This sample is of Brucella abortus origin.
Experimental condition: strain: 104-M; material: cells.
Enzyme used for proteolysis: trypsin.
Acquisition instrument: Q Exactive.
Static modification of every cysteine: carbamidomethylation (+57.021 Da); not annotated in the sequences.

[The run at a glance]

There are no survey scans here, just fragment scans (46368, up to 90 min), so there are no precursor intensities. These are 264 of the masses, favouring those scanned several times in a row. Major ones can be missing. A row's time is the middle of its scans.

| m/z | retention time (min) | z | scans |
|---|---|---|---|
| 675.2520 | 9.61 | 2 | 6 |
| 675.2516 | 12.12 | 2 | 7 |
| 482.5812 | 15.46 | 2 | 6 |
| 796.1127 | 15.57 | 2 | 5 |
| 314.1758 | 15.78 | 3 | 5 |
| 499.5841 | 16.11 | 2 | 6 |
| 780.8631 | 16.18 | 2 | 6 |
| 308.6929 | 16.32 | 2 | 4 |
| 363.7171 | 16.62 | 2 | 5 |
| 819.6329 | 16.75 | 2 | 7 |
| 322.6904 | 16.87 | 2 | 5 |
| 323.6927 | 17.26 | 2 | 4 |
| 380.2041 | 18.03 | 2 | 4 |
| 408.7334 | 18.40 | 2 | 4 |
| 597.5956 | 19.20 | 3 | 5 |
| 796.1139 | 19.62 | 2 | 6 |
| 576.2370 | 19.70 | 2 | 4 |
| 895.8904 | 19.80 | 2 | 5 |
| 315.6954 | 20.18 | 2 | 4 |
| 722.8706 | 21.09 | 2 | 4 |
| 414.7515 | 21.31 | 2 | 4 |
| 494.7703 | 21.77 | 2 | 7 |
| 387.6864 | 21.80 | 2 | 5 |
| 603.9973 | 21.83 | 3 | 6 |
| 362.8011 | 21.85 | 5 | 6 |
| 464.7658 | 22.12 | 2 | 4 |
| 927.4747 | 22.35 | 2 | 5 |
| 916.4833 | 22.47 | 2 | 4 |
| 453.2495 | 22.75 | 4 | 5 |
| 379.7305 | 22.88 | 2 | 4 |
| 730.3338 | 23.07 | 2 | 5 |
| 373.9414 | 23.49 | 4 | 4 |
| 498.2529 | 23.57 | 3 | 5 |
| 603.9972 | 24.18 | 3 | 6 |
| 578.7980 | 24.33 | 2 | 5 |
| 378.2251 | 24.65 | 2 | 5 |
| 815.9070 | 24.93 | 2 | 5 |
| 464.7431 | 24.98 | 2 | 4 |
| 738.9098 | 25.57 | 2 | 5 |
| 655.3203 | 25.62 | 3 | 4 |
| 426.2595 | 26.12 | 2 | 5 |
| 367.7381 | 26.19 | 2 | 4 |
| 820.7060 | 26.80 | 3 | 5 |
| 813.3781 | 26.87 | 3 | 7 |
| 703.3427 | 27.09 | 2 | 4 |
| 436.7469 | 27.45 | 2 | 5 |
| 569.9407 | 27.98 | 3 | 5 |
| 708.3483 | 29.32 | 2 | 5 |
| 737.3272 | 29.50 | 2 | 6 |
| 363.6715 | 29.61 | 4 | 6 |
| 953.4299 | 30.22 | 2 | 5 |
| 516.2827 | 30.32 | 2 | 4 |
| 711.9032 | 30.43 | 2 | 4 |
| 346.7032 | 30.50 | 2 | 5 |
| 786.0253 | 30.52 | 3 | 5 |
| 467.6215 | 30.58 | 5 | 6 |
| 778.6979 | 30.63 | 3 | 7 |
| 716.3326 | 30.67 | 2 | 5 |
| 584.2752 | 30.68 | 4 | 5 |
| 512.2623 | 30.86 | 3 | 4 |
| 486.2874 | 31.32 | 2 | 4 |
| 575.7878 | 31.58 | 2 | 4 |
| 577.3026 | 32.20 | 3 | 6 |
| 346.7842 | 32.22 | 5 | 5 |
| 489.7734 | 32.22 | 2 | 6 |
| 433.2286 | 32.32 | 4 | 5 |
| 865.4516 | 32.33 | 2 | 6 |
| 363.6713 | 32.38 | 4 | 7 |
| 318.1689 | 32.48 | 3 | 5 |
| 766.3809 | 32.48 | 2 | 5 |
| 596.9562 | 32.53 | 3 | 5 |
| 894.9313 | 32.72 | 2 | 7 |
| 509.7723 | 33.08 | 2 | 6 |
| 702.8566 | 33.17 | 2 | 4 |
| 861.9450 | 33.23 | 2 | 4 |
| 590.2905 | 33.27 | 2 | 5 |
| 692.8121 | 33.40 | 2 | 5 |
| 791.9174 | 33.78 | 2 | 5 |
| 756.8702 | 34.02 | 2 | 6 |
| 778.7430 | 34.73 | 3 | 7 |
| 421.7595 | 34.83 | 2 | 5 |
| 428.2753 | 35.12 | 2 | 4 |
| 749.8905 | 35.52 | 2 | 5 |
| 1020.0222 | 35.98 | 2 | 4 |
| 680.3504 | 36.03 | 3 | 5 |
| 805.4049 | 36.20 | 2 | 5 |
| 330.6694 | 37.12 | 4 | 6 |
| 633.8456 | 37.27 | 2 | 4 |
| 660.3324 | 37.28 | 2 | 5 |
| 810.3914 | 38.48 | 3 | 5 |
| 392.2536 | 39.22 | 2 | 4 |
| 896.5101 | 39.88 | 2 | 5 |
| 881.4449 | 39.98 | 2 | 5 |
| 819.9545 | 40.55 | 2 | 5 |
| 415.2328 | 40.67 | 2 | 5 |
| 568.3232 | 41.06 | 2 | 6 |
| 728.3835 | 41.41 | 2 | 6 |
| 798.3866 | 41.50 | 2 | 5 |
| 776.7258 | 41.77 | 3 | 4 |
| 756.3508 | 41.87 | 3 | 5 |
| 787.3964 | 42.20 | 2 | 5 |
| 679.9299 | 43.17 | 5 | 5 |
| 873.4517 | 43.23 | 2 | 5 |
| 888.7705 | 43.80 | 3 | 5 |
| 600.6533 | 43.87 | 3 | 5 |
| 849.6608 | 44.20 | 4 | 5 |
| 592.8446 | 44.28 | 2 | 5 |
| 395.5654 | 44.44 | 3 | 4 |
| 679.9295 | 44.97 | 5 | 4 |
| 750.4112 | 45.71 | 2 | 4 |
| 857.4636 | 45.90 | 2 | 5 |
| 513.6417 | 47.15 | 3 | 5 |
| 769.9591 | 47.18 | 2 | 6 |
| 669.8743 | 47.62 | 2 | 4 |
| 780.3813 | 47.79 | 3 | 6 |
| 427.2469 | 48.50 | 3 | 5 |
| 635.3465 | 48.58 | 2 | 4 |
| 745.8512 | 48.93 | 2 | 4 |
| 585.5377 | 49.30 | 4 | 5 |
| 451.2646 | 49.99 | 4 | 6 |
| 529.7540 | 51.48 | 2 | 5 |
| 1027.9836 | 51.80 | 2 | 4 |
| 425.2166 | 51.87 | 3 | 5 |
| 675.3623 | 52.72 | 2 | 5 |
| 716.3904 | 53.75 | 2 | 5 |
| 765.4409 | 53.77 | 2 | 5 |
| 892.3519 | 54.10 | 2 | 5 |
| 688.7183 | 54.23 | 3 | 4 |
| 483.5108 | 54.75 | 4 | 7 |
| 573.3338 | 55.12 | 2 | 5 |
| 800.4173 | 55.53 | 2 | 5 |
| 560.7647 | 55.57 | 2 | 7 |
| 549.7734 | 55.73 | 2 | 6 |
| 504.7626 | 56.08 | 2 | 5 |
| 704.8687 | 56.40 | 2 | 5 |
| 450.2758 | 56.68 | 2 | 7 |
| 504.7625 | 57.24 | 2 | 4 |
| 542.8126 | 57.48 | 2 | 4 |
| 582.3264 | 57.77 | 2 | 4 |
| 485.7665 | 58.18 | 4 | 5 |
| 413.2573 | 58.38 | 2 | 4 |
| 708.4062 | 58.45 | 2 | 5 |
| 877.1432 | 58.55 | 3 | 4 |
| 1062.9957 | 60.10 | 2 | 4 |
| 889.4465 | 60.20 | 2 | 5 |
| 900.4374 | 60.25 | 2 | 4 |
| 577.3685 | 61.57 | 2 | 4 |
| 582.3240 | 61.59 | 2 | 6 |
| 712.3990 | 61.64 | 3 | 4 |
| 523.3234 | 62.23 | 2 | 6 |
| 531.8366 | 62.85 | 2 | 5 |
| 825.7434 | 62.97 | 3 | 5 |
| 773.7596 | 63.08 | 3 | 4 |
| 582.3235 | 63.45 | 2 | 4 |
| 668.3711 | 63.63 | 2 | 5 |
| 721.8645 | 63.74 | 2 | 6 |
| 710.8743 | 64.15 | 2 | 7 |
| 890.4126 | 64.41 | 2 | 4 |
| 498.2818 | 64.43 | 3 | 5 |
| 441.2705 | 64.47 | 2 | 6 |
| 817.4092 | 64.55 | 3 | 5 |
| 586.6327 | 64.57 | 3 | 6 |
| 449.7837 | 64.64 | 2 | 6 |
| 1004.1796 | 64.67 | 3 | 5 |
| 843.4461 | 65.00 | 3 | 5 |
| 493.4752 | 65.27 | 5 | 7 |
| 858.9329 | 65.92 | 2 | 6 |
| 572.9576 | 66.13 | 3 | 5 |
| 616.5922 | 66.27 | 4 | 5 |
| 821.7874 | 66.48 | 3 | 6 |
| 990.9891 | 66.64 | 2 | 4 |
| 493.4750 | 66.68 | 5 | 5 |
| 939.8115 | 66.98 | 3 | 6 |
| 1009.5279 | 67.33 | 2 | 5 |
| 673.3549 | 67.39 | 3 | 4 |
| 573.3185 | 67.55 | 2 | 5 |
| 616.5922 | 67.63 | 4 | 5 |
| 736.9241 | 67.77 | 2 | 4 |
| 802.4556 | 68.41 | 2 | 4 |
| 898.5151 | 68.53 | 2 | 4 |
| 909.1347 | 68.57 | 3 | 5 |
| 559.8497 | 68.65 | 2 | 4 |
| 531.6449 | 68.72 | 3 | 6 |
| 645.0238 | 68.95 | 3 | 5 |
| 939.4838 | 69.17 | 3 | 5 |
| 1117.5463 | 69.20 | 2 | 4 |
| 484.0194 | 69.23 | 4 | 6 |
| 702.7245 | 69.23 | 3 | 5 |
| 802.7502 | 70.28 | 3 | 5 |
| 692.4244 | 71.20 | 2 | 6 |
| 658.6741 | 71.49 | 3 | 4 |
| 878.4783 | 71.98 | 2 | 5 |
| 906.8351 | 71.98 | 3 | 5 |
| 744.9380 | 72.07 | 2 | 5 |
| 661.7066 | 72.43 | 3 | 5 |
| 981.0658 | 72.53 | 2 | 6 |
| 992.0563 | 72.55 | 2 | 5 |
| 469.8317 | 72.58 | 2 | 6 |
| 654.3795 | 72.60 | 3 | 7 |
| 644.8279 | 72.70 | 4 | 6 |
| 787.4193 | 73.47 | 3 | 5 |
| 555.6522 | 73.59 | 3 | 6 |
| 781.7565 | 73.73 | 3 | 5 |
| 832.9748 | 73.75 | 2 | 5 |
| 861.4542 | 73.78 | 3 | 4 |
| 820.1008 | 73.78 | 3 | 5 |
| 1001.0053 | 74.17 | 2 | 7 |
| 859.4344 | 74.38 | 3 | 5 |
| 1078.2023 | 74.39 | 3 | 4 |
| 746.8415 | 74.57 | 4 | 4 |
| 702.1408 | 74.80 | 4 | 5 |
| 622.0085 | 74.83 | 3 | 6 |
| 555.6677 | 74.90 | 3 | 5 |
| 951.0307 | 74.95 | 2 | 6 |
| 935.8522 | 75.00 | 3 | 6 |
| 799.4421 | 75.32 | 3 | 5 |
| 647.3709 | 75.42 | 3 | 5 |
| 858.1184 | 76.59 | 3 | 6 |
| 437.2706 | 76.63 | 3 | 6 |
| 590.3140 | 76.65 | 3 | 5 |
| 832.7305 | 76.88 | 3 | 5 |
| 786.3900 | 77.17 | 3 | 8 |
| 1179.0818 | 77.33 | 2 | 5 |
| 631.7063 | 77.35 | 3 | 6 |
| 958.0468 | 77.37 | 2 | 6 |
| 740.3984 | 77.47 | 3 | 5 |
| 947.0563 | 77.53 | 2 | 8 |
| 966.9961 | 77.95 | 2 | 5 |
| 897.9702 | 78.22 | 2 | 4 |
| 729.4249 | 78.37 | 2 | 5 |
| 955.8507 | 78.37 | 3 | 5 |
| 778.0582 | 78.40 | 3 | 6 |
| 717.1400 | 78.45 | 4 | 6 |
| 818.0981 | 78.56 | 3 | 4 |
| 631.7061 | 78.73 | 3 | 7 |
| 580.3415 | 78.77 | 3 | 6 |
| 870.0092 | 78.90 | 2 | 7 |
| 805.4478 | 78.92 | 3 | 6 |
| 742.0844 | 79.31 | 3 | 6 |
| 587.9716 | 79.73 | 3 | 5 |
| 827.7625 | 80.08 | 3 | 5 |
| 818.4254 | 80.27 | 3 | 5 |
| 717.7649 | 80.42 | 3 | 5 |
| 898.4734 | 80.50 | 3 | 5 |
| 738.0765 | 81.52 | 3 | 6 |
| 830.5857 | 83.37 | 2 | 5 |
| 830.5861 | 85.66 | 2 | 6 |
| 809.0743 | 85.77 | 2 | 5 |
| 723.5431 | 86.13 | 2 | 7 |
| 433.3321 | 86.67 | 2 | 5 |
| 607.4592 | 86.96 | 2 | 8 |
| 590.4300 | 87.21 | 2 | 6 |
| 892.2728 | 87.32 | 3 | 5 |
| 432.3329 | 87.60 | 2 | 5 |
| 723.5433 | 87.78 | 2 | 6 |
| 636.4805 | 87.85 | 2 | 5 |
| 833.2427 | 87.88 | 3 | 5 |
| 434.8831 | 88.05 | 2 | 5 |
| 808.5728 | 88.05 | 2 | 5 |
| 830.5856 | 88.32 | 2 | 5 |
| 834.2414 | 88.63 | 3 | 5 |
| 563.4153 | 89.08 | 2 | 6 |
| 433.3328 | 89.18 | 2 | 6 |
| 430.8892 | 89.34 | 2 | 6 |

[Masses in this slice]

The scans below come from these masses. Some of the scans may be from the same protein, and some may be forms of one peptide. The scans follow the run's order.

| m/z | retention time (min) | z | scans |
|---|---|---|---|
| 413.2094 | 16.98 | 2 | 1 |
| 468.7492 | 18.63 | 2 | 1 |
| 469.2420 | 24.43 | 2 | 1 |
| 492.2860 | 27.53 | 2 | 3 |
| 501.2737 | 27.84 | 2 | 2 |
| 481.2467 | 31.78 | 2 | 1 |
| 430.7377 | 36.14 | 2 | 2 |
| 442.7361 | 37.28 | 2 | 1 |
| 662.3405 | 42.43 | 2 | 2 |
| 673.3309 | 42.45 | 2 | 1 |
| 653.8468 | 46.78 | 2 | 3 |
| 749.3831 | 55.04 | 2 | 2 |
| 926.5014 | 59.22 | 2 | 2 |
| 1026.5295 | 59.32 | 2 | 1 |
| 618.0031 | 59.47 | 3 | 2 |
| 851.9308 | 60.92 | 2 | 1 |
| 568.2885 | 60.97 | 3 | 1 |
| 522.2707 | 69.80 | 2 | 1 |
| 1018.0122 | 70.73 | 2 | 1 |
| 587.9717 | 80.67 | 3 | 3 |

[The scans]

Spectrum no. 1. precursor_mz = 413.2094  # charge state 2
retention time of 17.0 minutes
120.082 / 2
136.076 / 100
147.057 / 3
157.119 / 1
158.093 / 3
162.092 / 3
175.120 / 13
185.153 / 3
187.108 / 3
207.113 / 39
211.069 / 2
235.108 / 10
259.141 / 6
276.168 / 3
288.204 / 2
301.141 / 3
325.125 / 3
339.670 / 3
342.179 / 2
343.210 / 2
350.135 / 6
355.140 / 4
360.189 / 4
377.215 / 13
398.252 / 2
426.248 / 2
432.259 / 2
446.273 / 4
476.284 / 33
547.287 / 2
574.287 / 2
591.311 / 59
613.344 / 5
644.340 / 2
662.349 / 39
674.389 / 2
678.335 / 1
Peptide call: YADVTTR
Chance of being right: 99%
From: Enoyl-[acyl-carrier-protein] reductase [NADH] (fabI-2, Q57A95)
Annotation: Y immonium = 136.076; y1-NH3 = 158.093; y1 = 175.120; a2 = 207.113; b2 = 235.108; y2-NH3 = 259.141; y2 = 276.168; b3 = 350.135; y3-NH3 = 360.189; y3 = 377.215; y4 = 476.284; y5-NH3 = 574.287; y5 = 591.311; y6-H2O = 644.340; y6 = 662.349

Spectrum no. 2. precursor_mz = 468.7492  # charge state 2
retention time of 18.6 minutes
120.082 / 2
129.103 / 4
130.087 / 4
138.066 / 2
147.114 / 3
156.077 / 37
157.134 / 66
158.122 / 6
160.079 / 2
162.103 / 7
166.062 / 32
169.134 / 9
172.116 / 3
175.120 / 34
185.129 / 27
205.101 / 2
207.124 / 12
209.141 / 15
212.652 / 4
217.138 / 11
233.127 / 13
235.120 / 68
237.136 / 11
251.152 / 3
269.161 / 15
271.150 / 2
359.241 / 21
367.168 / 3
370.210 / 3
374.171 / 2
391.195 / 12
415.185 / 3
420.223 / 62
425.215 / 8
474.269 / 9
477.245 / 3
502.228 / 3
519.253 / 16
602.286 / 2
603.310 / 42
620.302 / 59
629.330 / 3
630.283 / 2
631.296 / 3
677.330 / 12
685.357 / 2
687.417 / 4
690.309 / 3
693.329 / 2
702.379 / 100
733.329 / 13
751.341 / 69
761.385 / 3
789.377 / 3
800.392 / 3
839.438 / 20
Peptide call: unidentified

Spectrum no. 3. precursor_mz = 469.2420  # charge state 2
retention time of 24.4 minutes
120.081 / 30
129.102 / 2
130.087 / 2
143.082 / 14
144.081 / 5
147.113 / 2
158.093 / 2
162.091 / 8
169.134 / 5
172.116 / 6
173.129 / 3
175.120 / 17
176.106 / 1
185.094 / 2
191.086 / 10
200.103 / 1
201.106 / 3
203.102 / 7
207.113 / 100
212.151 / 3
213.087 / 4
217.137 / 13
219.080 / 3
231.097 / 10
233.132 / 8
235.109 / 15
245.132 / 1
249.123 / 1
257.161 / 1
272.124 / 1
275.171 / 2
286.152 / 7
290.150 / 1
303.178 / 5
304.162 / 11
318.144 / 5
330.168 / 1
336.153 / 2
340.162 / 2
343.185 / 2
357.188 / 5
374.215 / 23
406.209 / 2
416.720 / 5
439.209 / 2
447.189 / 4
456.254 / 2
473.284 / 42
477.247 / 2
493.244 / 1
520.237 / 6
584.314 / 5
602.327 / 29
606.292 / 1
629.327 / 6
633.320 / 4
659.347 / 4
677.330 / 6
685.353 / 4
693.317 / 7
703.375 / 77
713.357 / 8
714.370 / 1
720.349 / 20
Peptide call: SFTEVAQR
Chance of being right: 99%
From: Enoyl-[acyl-carrier-protein] reductase [NADH] (fabI-2, Q57A95)
Annotation: F immonium = 120.081; y1-NH3 = 158.093; y1 = 175.120; internal AQ = 200.103; internal TE-CO = 203.102; a2 = 207.113; internal TE-H2O = 213.087; internal TE = 231.097; b2 = 235.109; internal FT = 249.123; y2-NH3 = 286.152; y2 = 303.178; b3-H2O = 318.144; internal TEV = 330.168; b3 = 336.153; y6-H2O²⁺ = 343.185; y3-NH3 = 357.188; y3 = 374.215; y7-H2O²⁺ = 416.720; b4-H2O = 447.189; y4-NH3 = 456.254; y4 = 473.284; y5-H2O = 584.314; y5 = 602.327; y6 = 703.375

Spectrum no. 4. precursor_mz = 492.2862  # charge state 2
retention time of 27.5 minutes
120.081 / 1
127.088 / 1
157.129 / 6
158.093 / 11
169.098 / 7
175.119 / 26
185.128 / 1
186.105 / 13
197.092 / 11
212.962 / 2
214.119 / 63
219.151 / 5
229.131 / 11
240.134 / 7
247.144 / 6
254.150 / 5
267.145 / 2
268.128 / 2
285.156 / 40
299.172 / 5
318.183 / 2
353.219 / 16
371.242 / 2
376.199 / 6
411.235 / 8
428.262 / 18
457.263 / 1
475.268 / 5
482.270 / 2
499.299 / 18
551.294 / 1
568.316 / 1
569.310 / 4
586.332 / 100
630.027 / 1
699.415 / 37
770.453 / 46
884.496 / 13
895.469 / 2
Peptide call: VNAISAGPVR
Chance of being right: 99%
From: Enoyl-[acyl-carrier-protein] reductase [NADH] (fabI-2, Q57A95)
Annotation: y1-NH3 = 158.093; y1 = 175.119; internal AI = 185.128; b2-NH3 = 197.092; b2 = 214.119; internal GPV = 254.150; b3-H2O = 267.145; b3-NH3 = 268.128; b3 = 285.156; internal NAI = 299.172; y3 = 371.242; y4-NH3 = 411.235; y4 = 428.262; y5-NH3 = 482.270; y5 = 499.299; y6-H2O = 568.316; y6-NH3 = 569.310; y6 = 586.332; y7 = 699.415; y8 = 770.453; y9 = 884.496

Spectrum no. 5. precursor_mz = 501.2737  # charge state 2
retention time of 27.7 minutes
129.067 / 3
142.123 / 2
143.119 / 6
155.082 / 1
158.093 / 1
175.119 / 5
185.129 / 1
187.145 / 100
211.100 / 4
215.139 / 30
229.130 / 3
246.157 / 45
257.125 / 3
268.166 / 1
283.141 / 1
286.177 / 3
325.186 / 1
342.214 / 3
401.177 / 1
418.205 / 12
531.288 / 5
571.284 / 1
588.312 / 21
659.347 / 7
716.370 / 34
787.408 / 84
Peptide call: TLAGAGIGDAR
Chance of being right: 99%
From: Enoyl-[acyl-carrier-protein] reductase [NADH] (fabI-2, Q57A95)
Annotation: internal AG = 129.067; y1-NH3 = 158.093; y1 = 175.119; internal LA = 185.129; a2 = 187.145; b2 = 215.139; y2-NH3 = 229.130; y2 = 246.157; internal AGAG = 257.125; b3-H2O = 268.166; b3 = 286.177; b4-H2O = 325.186; y4-NH3 = 401.177; y4 = 418.205; y5 = 531.288; y6-NH3 = 571.284; y6 = 588.312; y7 = 659.347; y8 = 716.370; y9 = 787.408

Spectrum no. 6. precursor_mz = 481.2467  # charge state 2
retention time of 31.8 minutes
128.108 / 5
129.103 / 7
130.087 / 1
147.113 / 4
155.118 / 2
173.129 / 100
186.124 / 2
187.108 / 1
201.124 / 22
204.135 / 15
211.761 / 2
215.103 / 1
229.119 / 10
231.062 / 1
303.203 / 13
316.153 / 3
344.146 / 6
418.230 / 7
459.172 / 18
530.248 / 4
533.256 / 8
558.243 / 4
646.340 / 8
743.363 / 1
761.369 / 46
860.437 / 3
Peptide call: TVDIDDVGK
Chance of being right: 99%
From: Enoyl-[acyl-carrier-protein] reductase [NADH] (fabI-2, Q57A95)
Annotation: y1-H2O = 129.103; y1-NH3 = 130.087; y1 = 147.113; a2 = 173.129; y2-H2O = 186.124; y2-NH3 = 187.108; b2 = 201.124; y2 = 204.135; internal VD = 215.103; internal DI = 229.119; internal DD = 231.062; y3 = 303.203; b3 = 316.153; internal DID = 344.146; y4 = 418.230; internal DIDD = 459.172; y5 = 533.256; y6 = 646.340; y7-H2O = 743.363; y7 = 761.369; y8 = 860.437

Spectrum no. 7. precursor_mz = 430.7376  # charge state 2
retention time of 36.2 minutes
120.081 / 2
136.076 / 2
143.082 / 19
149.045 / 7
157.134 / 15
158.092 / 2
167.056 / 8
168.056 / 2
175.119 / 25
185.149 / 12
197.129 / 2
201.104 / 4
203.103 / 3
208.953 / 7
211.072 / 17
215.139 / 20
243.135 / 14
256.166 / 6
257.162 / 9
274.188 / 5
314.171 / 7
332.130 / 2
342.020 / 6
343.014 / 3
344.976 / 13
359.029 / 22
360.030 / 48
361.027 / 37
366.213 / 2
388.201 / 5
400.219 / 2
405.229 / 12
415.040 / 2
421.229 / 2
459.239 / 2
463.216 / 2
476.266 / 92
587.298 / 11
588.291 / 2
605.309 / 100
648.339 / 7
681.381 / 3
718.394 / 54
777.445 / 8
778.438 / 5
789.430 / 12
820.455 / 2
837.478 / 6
Peptide call: AALEAMVR
Chance of being right: 99%
From: Enoyl-[acyl-carrier-protein] reductase [NADH] (fabI-2, Q57A95)
Annotation: b2 = 143.082; y1-NH3 = 158.092; y1 = 175.119; internal LE-CO = 215.139; internal LE = 243.135; b3 = 256.166; y2-NH3 = 257.162; y2 = 274.188; internal ALE = 314.171; internal EAM = 332.130; y3-NH3 = 388.201; y3 = 405.229; y4-NH3 = 459.239; y4 = 476.266; y5-H2O = 587.298; y5 = 605.309; y6 = 718.394; y7 = 789.430

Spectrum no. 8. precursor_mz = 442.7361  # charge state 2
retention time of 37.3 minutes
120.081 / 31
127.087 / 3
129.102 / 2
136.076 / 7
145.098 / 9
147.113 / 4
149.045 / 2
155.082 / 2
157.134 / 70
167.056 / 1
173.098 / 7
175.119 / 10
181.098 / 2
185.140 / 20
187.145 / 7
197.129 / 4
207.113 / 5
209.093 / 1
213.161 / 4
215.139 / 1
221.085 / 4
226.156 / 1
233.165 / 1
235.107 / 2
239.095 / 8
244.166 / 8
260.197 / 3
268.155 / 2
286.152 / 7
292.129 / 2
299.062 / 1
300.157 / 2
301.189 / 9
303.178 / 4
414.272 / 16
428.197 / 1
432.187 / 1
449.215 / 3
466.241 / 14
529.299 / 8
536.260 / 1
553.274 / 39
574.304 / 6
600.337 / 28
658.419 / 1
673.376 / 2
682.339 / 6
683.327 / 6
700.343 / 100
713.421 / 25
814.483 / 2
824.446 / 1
Peptide call: AIFSYQR
Chance of being right: 99%
From: Enoyl-[acyl-carrier-protein] reductase [NADH] (fabI-2, Q57A95)
Annotation: F immonium = 120.081; Y immonium = 136.076; a2 = 157.134; y1 = 175.119; internal FS-CO = 207.113; internal FS = 235.107; y2-NH3 = 286.152; internal YQ = 292.129; y2 = 303.178; y3-NH3 = 449.215; y3 = 466.241; y4 = 553.274; y5 = 700.343
Probably mixed in: ATLADLGPK, charge 2, m/z 443.26; its peaks: y1 = 147.113; y2 = 244.166; y3 = 301.189; y4 = 414.272; y5 = 529.299; y6 = 600.337; y7 = 713.421

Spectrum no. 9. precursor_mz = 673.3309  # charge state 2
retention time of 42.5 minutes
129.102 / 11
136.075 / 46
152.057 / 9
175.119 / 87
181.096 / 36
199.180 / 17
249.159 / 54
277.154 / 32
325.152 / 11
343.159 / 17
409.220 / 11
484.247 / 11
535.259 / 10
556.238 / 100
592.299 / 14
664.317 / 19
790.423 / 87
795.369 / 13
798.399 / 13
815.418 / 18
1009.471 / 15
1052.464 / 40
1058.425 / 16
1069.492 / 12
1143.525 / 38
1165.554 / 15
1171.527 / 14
Peptide call: no reliable match

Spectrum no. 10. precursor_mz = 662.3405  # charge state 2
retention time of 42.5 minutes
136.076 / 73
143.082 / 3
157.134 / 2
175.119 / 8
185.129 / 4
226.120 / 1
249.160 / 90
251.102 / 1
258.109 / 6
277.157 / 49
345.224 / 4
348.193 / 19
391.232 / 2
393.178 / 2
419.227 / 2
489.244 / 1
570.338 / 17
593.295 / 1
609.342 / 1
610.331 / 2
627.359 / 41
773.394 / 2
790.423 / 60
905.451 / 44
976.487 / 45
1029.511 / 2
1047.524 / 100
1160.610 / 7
Peptide call: YLAADYGPQGIR
Chance of being right: 99%
From: Enoyl-[acyl-carrier-protein] reductase [NADH] (fabI-2, Q57A95)
Annotation: Y immonium = 136.076; internal AA = 143.082; internal LA-CO = 157.134; y1 = 175.119; internal LA = 185.129; internal PQ = 226.120; a2 = 249.160; internal AAD = 258.109; b2 = 277.157; y3 = 345.224; b3 = 348.193; a4 = 391.232; b4 = 419.227; y5 = 570.338; y6-NH3 = 610.331; y6 = 627.359; y7-NH3 = 773.394; y7 = 790.423; y8 = 905.451; y9 = 976.487; y10-H2O = 1029.511; y10 = 1047.524; y11 = 1160.610

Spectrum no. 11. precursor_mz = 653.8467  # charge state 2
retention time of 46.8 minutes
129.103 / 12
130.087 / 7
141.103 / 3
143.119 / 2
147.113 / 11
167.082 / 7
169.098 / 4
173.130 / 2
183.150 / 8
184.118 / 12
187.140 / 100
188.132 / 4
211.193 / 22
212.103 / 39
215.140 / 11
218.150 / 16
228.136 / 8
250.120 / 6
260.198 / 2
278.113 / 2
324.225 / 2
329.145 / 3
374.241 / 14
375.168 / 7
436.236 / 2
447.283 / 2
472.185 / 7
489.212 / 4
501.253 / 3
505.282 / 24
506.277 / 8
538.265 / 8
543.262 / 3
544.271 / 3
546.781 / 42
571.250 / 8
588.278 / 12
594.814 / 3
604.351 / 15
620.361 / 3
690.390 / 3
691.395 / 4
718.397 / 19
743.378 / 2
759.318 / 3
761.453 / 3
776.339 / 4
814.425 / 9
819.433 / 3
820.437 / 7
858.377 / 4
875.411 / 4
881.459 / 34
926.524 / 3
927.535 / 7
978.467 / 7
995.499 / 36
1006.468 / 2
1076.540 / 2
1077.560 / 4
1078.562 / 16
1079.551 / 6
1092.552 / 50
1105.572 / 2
Peptide call: TIPNYNVMGVAK
Chance of being right: 99%
From: Enoyl-[acyl-carrier-protein] reductase [NADH] (fabI-2, Q57A95)
Annotation: y1-H2O = 129.103; y1-NH3 = 130.087; y1 = 147.113; internal PN = 212.103; b2 = 215.140; y2 = 218.150; internal GVA = 228.136; internal NY-CO = 250.120; internal NY = 278.113; y4 = 374.241; internal PNY = 375.168; internal PNYN = 489.212; y5 = 505.282; y10-NH3²⁺ = 538.265; y10²⁺ = 546.781; internal PNYNV = 588.278; y11-NH3²⁺ = 594.814; y6 = 604.351; y7 = 718.397; y8 = 881.459; y9-NH3 = 978.467; y9 = 995.499; y10 = 1092.552

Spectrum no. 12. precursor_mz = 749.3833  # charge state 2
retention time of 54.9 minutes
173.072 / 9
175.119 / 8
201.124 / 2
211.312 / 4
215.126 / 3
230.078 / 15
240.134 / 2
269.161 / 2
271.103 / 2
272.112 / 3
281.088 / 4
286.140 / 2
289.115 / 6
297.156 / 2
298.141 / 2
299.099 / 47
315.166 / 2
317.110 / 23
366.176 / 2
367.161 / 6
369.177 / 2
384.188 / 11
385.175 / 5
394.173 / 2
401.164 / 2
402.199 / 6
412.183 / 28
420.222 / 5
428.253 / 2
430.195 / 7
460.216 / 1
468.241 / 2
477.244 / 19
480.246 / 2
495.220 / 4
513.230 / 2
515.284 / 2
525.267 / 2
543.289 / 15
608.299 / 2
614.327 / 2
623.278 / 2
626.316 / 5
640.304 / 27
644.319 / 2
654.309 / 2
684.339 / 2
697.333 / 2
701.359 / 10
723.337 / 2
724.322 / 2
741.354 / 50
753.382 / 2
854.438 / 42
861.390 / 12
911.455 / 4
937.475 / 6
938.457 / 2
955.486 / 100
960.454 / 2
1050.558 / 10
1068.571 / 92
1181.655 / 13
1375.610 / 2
Peptide call: DGGSILTLTYGGSTR
Chance of being right: 99%
From: Enoyl-[acyl-carrier-protein] reductase [NADH] (fabI-2, Q57A95)
Annotation: y1 = 175.119; internal SI = 201.124; b3 = 230.078; a4 = 289.115; b4-H2O = 299.099; internal GGSI = 315.166; b4 = 317.110; a5 = 402.199; b5-H2O = 412.183; y4 = 420.222; b5 = 430.195; y5-NH3 = 460.216; y5 = 477.244; b6-H2O = 525.267; y6-NH3 = 623.278; b7-H2O = 626.316; y6 = 640.304; y7-H2O = 723.337; y7-NH3 = 724.322; y7 = 741.354; y8 = 854.438; y9-H2O = 937.475; y9-NH3 = 938.457; y9 = 955.486; y10-H2O = 1050.558; y10 = 1068.571; y11 = 1181.655

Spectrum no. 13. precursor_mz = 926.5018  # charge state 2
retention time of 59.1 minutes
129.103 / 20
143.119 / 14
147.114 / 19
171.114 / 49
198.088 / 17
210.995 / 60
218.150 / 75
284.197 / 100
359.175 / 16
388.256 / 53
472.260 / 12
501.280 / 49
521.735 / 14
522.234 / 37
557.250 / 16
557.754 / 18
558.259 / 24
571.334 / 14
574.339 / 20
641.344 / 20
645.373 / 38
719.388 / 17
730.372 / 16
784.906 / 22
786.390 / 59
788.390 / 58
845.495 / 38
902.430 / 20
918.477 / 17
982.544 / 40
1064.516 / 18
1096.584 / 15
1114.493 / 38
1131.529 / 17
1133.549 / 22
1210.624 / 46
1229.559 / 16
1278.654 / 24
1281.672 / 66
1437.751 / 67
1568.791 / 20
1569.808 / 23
Peptide call: GLIMGVANNHSLAWGIAK
Chance of being right: 99%
From: Enoyl-[acyl-carrier-protein] reductase [NADH] (fabI-2, Q57A95)
Annotation: y1-H2O = 129.103; a2 = 143.119; y1 = 147.114; b2 = 171.114; y2 = 218.150; b3 = 284.197; internal MGVA = 359.175; y4 = 388.256; b5 = 472.260; b6 = 571.334; y5 = 574.339; y12²⁺ = 641.344; y6 = 645.373; y14²⁺ = 719.388; y15²⁺ = 784.906; y8 = 845.495; y9 = 982.544; y10 = 1096.584; y11 = 1210.624; b13 = 1278.654; y12 = 1281.672; y14 = 1437.751; y15 = 1568.791

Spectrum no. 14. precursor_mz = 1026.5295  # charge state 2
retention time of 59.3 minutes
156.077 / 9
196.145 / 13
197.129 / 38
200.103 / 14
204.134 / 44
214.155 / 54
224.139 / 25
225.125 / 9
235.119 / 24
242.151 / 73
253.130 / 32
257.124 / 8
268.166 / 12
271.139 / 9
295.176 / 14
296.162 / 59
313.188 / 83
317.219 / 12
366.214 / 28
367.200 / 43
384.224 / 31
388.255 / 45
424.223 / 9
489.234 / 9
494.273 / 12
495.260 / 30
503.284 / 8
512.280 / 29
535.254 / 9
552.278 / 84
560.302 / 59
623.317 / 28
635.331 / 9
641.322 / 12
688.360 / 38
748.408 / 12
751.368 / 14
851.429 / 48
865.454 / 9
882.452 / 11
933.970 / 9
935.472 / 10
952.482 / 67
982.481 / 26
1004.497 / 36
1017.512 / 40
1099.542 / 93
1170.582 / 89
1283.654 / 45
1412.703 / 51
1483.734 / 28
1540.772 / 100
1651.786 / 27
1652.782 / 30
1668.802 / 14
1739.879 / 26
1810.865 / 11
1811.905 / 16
Peptide call: QLAAQGAELAFTYQGDALGK
Chance of being right: 99%
From: Enoyl-[acyl-carrier-protein] reductase [NADH] (fabI-2, Q57A95)
Annotation: internal AQ = 200.103; y2 = 204.134; a2 = 214.155; b2-H2O = 224.139; b2-NH3 = 225.125; b2 = 242.151; internal AQG = 257.124; internal AAQ = 271.139; b3-H2O = 295.176; b3-NH3 = 296.162; b3 = 313.188; y3 = 317.219; b4-H2O = 366.214; b4-NH3 = 367.200; b4 = 384.224; y4 = 388.255; b5-H2O = 494.273; b5-NH3 = 495.260; y5 = 503.284; b5 = 512.280; b6-NH3 = 552.278; y6 = 560.302; b7-NH3 = 623.317; y7 = 688.360; b8-H2O = 751.368; y8 = 851.429; b9-NH3 = 865.454; b9 = 882.452; y9 = 952.482; p-H2O²⁺ = 1017.512; y10 = 1099.542; y11 = 1170.582; y12 = 1283.654; y13 = 1412.703; y14 = 1483.734; y15 = 1540.772; y16-NH3 = 1651.786; y16-NH3+i = 1652.782; y16 = 1668.802; y17 = 1739.879; y18 = 1810.865

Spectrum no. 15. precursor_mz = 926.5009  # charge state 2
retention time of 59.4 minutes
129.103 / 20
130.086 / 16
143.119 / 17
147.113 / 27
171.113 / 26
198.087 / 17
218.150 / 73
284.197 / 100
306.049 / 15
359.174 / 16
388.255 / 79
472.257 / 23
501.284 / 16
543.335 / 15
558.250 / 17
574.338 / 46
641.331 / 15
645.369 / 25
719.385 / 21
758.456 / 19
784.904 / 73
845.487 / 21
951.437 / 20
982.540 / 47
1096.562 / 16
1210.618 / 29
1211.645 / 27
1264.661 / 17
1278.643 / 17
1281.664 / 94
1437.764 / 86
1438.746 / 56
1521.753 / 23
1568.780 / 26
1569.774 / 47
The same precursor as scan 13 and at about the same time. Shared peaks include that scan's y9, y11, y12, y12²⁺, y14, y14²⁺, y15 and y15²⁺.
Peptide call: GLIMGVANNHSLAWGIAK
Chance of being right: 99%
From: Enoyl-[acyl-carrier-protein] reductase [NADH] (fabI-2, Q57A95)
Annotation: y1-H2O = 129.103; y1-NH3 = 130.086; a2 = 143.119; y1 = 147.113; b2 = 171.113; y2 = 218.150; b3 = 284.197; internal MGVA = 359.174; y4 = 388.255; b5 = 472.257; y5 = 574.338; y12²⁺ = 641.331; y6 = 645.369; y14²⁺ = 719.385; y7 = 758.456; y15²⁺ = 784.904; y8 = 845.487; y9 = 982.540; y11 = 1210.618; y12-NH3 = 1264.661; b13 = 1278.643; y12 = 1281.664; y14 = 1437.764; b15 = 1521.753; y15 = 1568.780; y15+i = 1569.774

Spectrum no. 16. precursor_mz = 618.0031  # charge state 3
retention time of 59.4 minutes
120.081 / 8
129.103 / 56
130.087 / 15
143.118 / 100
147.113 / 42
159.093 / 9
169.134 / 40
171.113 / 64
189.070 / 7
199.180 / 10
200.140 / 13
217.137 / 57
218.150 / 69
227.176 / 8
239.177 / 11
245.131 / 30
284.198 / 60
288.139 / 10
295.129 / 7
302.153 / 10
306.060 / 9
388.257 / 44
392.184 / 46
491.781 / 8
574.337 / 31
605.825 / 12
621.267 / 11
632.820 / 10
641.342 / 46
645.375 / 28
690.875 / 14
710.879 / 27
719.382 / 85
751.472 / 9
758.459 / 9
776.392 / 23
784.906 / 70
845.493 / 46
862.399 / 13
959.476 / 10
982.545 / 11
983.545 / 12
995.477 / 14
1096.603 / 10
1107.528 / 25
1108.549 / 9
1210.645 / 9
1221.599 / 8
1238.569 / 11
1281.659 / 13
Same neutral mass as scan 15, in a different charge state and at about the same time. The peaks in common include scan 15's y6, y7, y8, y9, y12, y12²⁺, y14²⁺ and y15²⁺.
Peptide call: GLIMGVANNHSLAWGIAK
Chance of being right: 99%
From: Enoyl-[acyl-carrier-protein] reductase [NADH] (fabI-2, Q57A95)
Annotation: y1-H2O = 129.103; y1-NH3 = 130.087; a2 = 143.118; y1 = 147.113; W immonium = 159.093; b2 = 171.113; internal MG = 189.070; internal LI-CO = 199.180; y2-H2O = 200.140; internal IM-CO = 217.137; y2 = 218.150; internal LI = 227.176; internal IM = 245.131; b3 = 284.198; internal MGV = 288.139; internal IMG = 302.153; y4 = 388.257; y9²⁺ = 491.781; y5 = 574.337; y11²⁺ = 605.825; y12-NH3²⁺ = 632.820; y12²⁺ = 641.342; y6 = 645.375; y13²⁺ = 690.875; y14-NH3²⁺ = 710.879; y14²⁺ = 719.382; y7 = 758.459; y15-NH3²⁺ = 776.392; y15²⁺ = 784.906; y8 = 845.493; y9 = 982.545; y9+i = 983.545; y10 = 1096.603; y11 = 1210.645; y12 = 1281.659

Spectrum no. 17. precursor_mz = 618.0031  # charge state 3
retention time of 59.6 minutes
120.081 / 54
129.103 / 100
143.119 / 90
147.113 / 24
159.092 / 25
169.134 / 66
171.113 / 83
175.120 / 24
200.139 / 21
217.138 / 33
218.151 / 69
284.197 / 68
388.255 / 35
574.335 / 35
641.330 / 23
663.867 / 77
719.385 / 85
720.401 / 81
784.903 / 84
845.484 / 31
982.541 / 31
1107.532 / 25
Same precursor as scan 16 and at about the same time. The peaks in common include that scan's y1, y2, y4, y5, y8, y9, y14²⁺ and y15²⁺.
Peptide call: GLIMGVANNHSLAWGIAK
Chance of being right: 99%
From: Enoyl-[acyl-carrier-protein] reductase [NADH] (fabI-2, Q57A95)
Annotation: y1-H2O = 129.103; a2 = 143.119; y1 = 147.113; W immonium = 159.092; b2 = 171.113; y2-H2O = 200.139; y2 = 218.151; b3 = 284.197; y4 = 388.255; y5 = 574.335; y14²⁺ = 719.385; y15²⁺ = 784.903; y8 = 845.484; y9 = 982.541

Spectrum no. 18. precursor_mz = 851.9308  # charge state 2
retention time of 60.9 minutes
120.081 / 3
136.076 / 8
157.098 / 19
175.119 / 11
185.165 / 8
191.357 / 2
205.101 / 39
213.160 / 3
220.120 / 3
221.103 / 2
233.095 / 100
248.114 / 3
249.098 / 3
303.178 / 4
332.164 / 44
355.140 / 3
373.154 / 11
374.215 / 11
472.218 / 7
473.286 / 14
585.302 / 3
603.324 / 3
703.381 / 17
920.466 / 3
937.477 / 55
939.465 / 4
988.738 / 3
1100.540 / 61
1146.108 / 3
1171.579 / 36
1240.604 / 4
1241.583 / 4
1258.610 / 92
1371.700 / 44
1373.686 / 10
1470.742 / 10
Relative to scan 3, the neutral mass is about 765.38 Da heavier. Shared peaks include scan 3's y1, y2, y3, y4 and y6.
Peptide call: TMVISAYSFTEVAQR
Chance of being right: 99%
From: Enoyl-[acyl-carrier-protein] reductase [NADH] (fabI-2, Q57A95)
Annotation: F immonium = 120.081; Y immonium = 136.076; y1 = 175.119; internal VI-CO = 185.165; a2 = 205.101; internal VI = 213.160; b2 = 233.095; y2 = 303.178; b3 = 332.164; y3 = 374.215; y4 = 473.286; b6-H2O = 585.302; b6 = 603.324; y6 = 703.381; y8 = 937.477; y9 = 1100.540; y10 = 1171.579; y11-H2O = 1240.604; y11-NH3 = 1241.583; y11 = 1258.610; y12 = 1371.700; y13 = 1470.742

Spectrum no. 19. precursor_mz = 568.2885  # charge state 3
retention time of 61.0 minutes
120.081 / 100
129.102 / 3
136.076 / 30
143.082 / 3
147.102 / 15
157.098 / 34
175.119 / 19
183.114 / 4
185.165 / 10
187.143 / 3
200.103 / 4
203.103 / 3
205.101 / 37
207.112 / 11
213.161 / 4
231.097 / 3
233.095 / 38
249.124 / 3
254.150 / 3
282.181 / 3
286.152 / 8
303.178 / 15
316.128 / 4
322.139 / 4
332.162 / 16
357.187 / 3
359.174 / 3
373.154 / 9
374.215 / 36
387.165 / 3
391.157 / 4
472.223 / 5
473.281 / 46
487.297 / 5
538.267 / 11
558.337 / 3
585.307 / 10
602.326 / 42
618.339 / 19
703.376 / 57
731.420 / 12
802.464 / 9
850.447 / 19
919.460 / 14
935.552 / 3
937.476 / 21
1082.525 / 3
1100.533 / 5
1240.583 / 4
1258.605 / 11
The same neutral mass as scan 18, at another charge and at about the same time. The peaks in common include scan 18's y1, y2, y3, y4, y6, y8, y9 and y11.
Peptide call: TMVISAYSFTEVAQR
Chance of being right: 99%
From: Enoyl-[acyl-carrier-protein] reductase [NADH] (fabI-2, Q57A95)
Annotation: F immonium = 120.081; Y immonium = 136.076; y1 = 175.119; internal VI-CO = 185.165; internal AQ = 200.103; internal TE-CO = 203.103; a2 = 205.101; internal VI = 213.161; internal TE = 231.097; b2 = 233.095; internal FT = 249.124; y2-NH3 = 286.152; y2 = 303.178; internal SAY = 322.139; b3 = 332.162; y3-NH3 = 357.187; y3 = 374.215; y4 = 473.281; b6-H2O = 585.307; y5 = 602.326; y6 = 703.376; y7 = 850.447; y8-H2O = 919.460; y8 = 937.476; y9-H2O = 1082.525; y9 = 1100.533; y11 = 1258.605

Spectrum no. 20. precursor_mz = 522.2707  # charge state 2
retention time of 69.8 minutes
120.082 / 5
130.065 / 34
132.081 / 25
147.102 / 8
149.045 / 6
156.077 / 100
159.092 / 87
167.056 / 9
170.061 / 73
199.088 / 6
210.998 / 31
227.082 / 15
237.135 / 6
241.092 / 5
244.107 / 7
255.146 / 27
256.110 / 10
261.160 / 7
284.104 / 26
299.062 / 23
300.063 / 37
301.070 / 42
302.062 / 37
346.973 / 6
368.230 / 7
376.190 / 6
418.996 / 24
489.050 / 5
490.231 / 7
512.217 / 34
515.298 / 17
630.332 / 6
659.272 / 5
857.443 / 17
Peptide call: WGGLDFLVH
Chance of being right: 99%
From: Enoyl-[acyl-carrier-protein] reductase [NADH] (fabI-2, Q57A95)
Annotation: F immonium = 120.082; y1 = 156.077; W immonium = 159.092; y2-H2O = 237.135; b2 = 244.107; y2 = 255.146; y3 = 368.230; internal LDF = 376.190; y4 = 515.298; y5 = 630.332

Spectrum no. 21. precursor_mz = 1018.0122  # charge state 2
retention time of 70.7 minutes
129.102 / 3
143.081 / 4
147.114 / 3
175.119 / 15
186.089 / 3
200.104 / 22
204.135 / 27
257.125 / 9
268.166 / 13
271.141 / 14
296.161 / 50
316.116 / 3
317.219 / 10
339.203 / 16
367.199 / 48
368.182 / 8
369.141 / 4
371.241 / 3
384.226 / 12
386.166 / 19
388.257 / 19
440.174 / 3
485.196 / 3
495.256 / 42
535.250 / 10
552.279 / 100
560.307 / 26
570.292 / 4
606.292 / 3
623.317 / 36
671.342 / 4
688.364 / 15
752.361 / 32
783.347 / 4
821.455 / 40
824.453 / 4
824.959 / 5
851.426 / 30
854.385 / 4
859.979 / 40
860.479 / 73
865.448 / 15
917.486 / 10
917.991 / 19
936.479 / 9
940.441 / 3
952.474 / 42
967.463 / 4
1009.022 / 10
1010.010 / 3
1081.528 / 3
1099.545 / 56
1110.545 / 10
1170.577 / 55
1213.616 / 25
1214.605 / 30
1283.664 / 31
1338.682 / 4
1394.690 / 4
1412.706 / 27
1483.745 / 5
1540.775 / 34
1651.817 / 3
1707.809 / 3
Against scan 14, this peptide measures about 17.03 Da lighter. The peaks in common include scan 14's y8, y9, y10, y11, y12, y13, y14 and y15. Moved by the same mass: that scan's b3 to 296.161, b4 to 367.199, b5 to 495.256.
Peptide call: [-17.0265]-QLAAQGAELAFTYQGDALGK
Chance of being right: 99%
From: Enoyl-[acyl-carrier-protein] reductase [NADH] (fabI-2, Q57A95)
Annotation: y1-H2O = 129.102; internal AA = 143.081; y1 = 147.114; internal QG = 186.089; internal AQ = 200.104; y2 = 204.135; internal AQG = 257.125; a3 = 268.166; internal AAQ = 271.141; b3 = 296.161; y3 = 317.219; a4 = 339.203; b4 = 367.199; internal LAAQ = 384.226; internal QGAE = 386.166; y4 = 388.257; b5 = 495.256; b6-NH3 = 535.250; b6 = 552.279; y6 = 560.307; b7-NH3 = 606.292; b7 = 623.317; y7-NH3 = 671.342; y7 = 688.364; b8 = 752.361; y8 = 851.426; b9 = 865.448; b10 = 936.479; y9 = 952.474; y10-H2O = 1081.528; y10 = 1099.545; y11 = 1170.577; y12 = 1283.664; y13-H2O = 1394.690; y13 = 1412.706; y14 = 1483.745; y15 = 1540.775; y16-NH3 = 1651.817

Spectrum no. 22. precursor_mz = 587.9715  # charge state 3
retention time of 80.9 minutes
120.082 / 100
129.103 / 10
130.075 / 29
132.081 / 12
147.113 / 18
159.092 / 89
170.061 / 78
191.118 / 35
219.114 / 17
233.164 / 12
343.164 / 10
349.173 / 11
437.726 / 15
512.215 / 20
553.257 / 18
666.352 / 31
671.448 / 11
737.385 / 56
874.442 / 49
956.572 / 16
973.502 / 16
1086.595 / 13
Relative to scan 20, this peptide measures about 718.37 Da heavier. Moved by the same mass: that scan's y1 to 874.442 (y8 here), y2 to 973.502 (y9 here), y3 to 1086.595 (y10 here).
Peptide call: WGGLDFLVHAIGFSDK
Chance of being right: 99%
From: Enoyl-[acyl-carrier-protein] reductase [NADH] (fabI-2, Q57A95)
Annotation: F immonium = 120.082; y1-H2O = 129.103; y1 = 147.113; W immonium = 159.092; internal GGLD = 343.164; y3 = 349.173; y8²⁺ = 437.726; y5 = 553.257; y6 = 666.352; y7 = 737.385; y8 = 874.442; y9 = 973.502; y10 = 1086.595

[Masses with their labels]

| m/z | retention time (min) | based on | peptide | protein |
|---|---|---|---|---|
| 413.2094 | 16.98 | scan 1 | YADVTTR | fabI-2 |
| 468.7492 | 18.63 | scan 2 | unassigned | - |
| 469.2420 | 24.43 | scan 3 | SFTEVAQR | fabI-2 |
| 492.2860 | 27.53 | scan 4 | VNAISAGPVR | fabI-2 |
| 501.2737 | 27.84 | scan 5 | TLAGAGIGDAR | fabI-2 |
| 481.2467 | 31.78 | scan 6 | TVDIDDVGK | fabI-2 |
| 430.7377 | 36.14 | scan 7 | AALEAMVR | fabI-2 |
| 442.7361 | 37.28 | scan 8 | AIFSYQR | fabI-2 |
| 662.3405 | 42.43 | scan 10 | YLAADYGPQGIR | fabI-2 |
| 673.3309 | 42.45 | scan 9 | unassigned | - |
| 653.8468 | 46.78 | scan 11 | TIPNYNVMGVAK | fabI-2 |
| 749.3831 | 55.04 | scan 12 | DGGSILTLTYGGSTR | fabI-2 |
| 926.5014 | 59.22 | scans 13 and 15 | GLIMGVANNHSLAWGIAK | fabI-2 |
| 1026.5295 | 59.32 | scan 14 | QLAAQGAELAFTYQGDALGK | fabI-2 |
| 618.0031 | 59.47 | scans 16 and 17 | GLIMGVANNHSLAWGIAK | fabI-2 |
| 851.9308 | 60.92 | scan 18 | TMVISAYSFTEVAQR | fabI-2 |
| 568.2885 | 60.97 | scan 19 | TMVISAYSFTEVAQR | fabI-2 |
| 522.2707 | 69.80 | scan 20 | WGGLDFLVH | fabI-2 |
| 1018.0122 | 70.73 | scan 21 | [-17.0265]-QLAAQGAELAFTYQGDALGK | fabI-2 |
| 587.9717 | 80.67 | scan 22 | WGGLDFLVHAIGFSDK | fabI-2 |

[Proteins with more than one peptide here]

- Scans 1, 3, 4, 5, 6, 7, 8, 10, 11, 12, 13, 14, 15, 16, 17, 18, 19, 20, 21 and 22: 15 peptides of Enoyl-[acyl-carrier-protein] reductase [NADH] (fabI-2, Q57A95). These scans cover residues 10-47, 83-98, 105-111, 117-131, 138-212 and 220-228 of its 272 residues.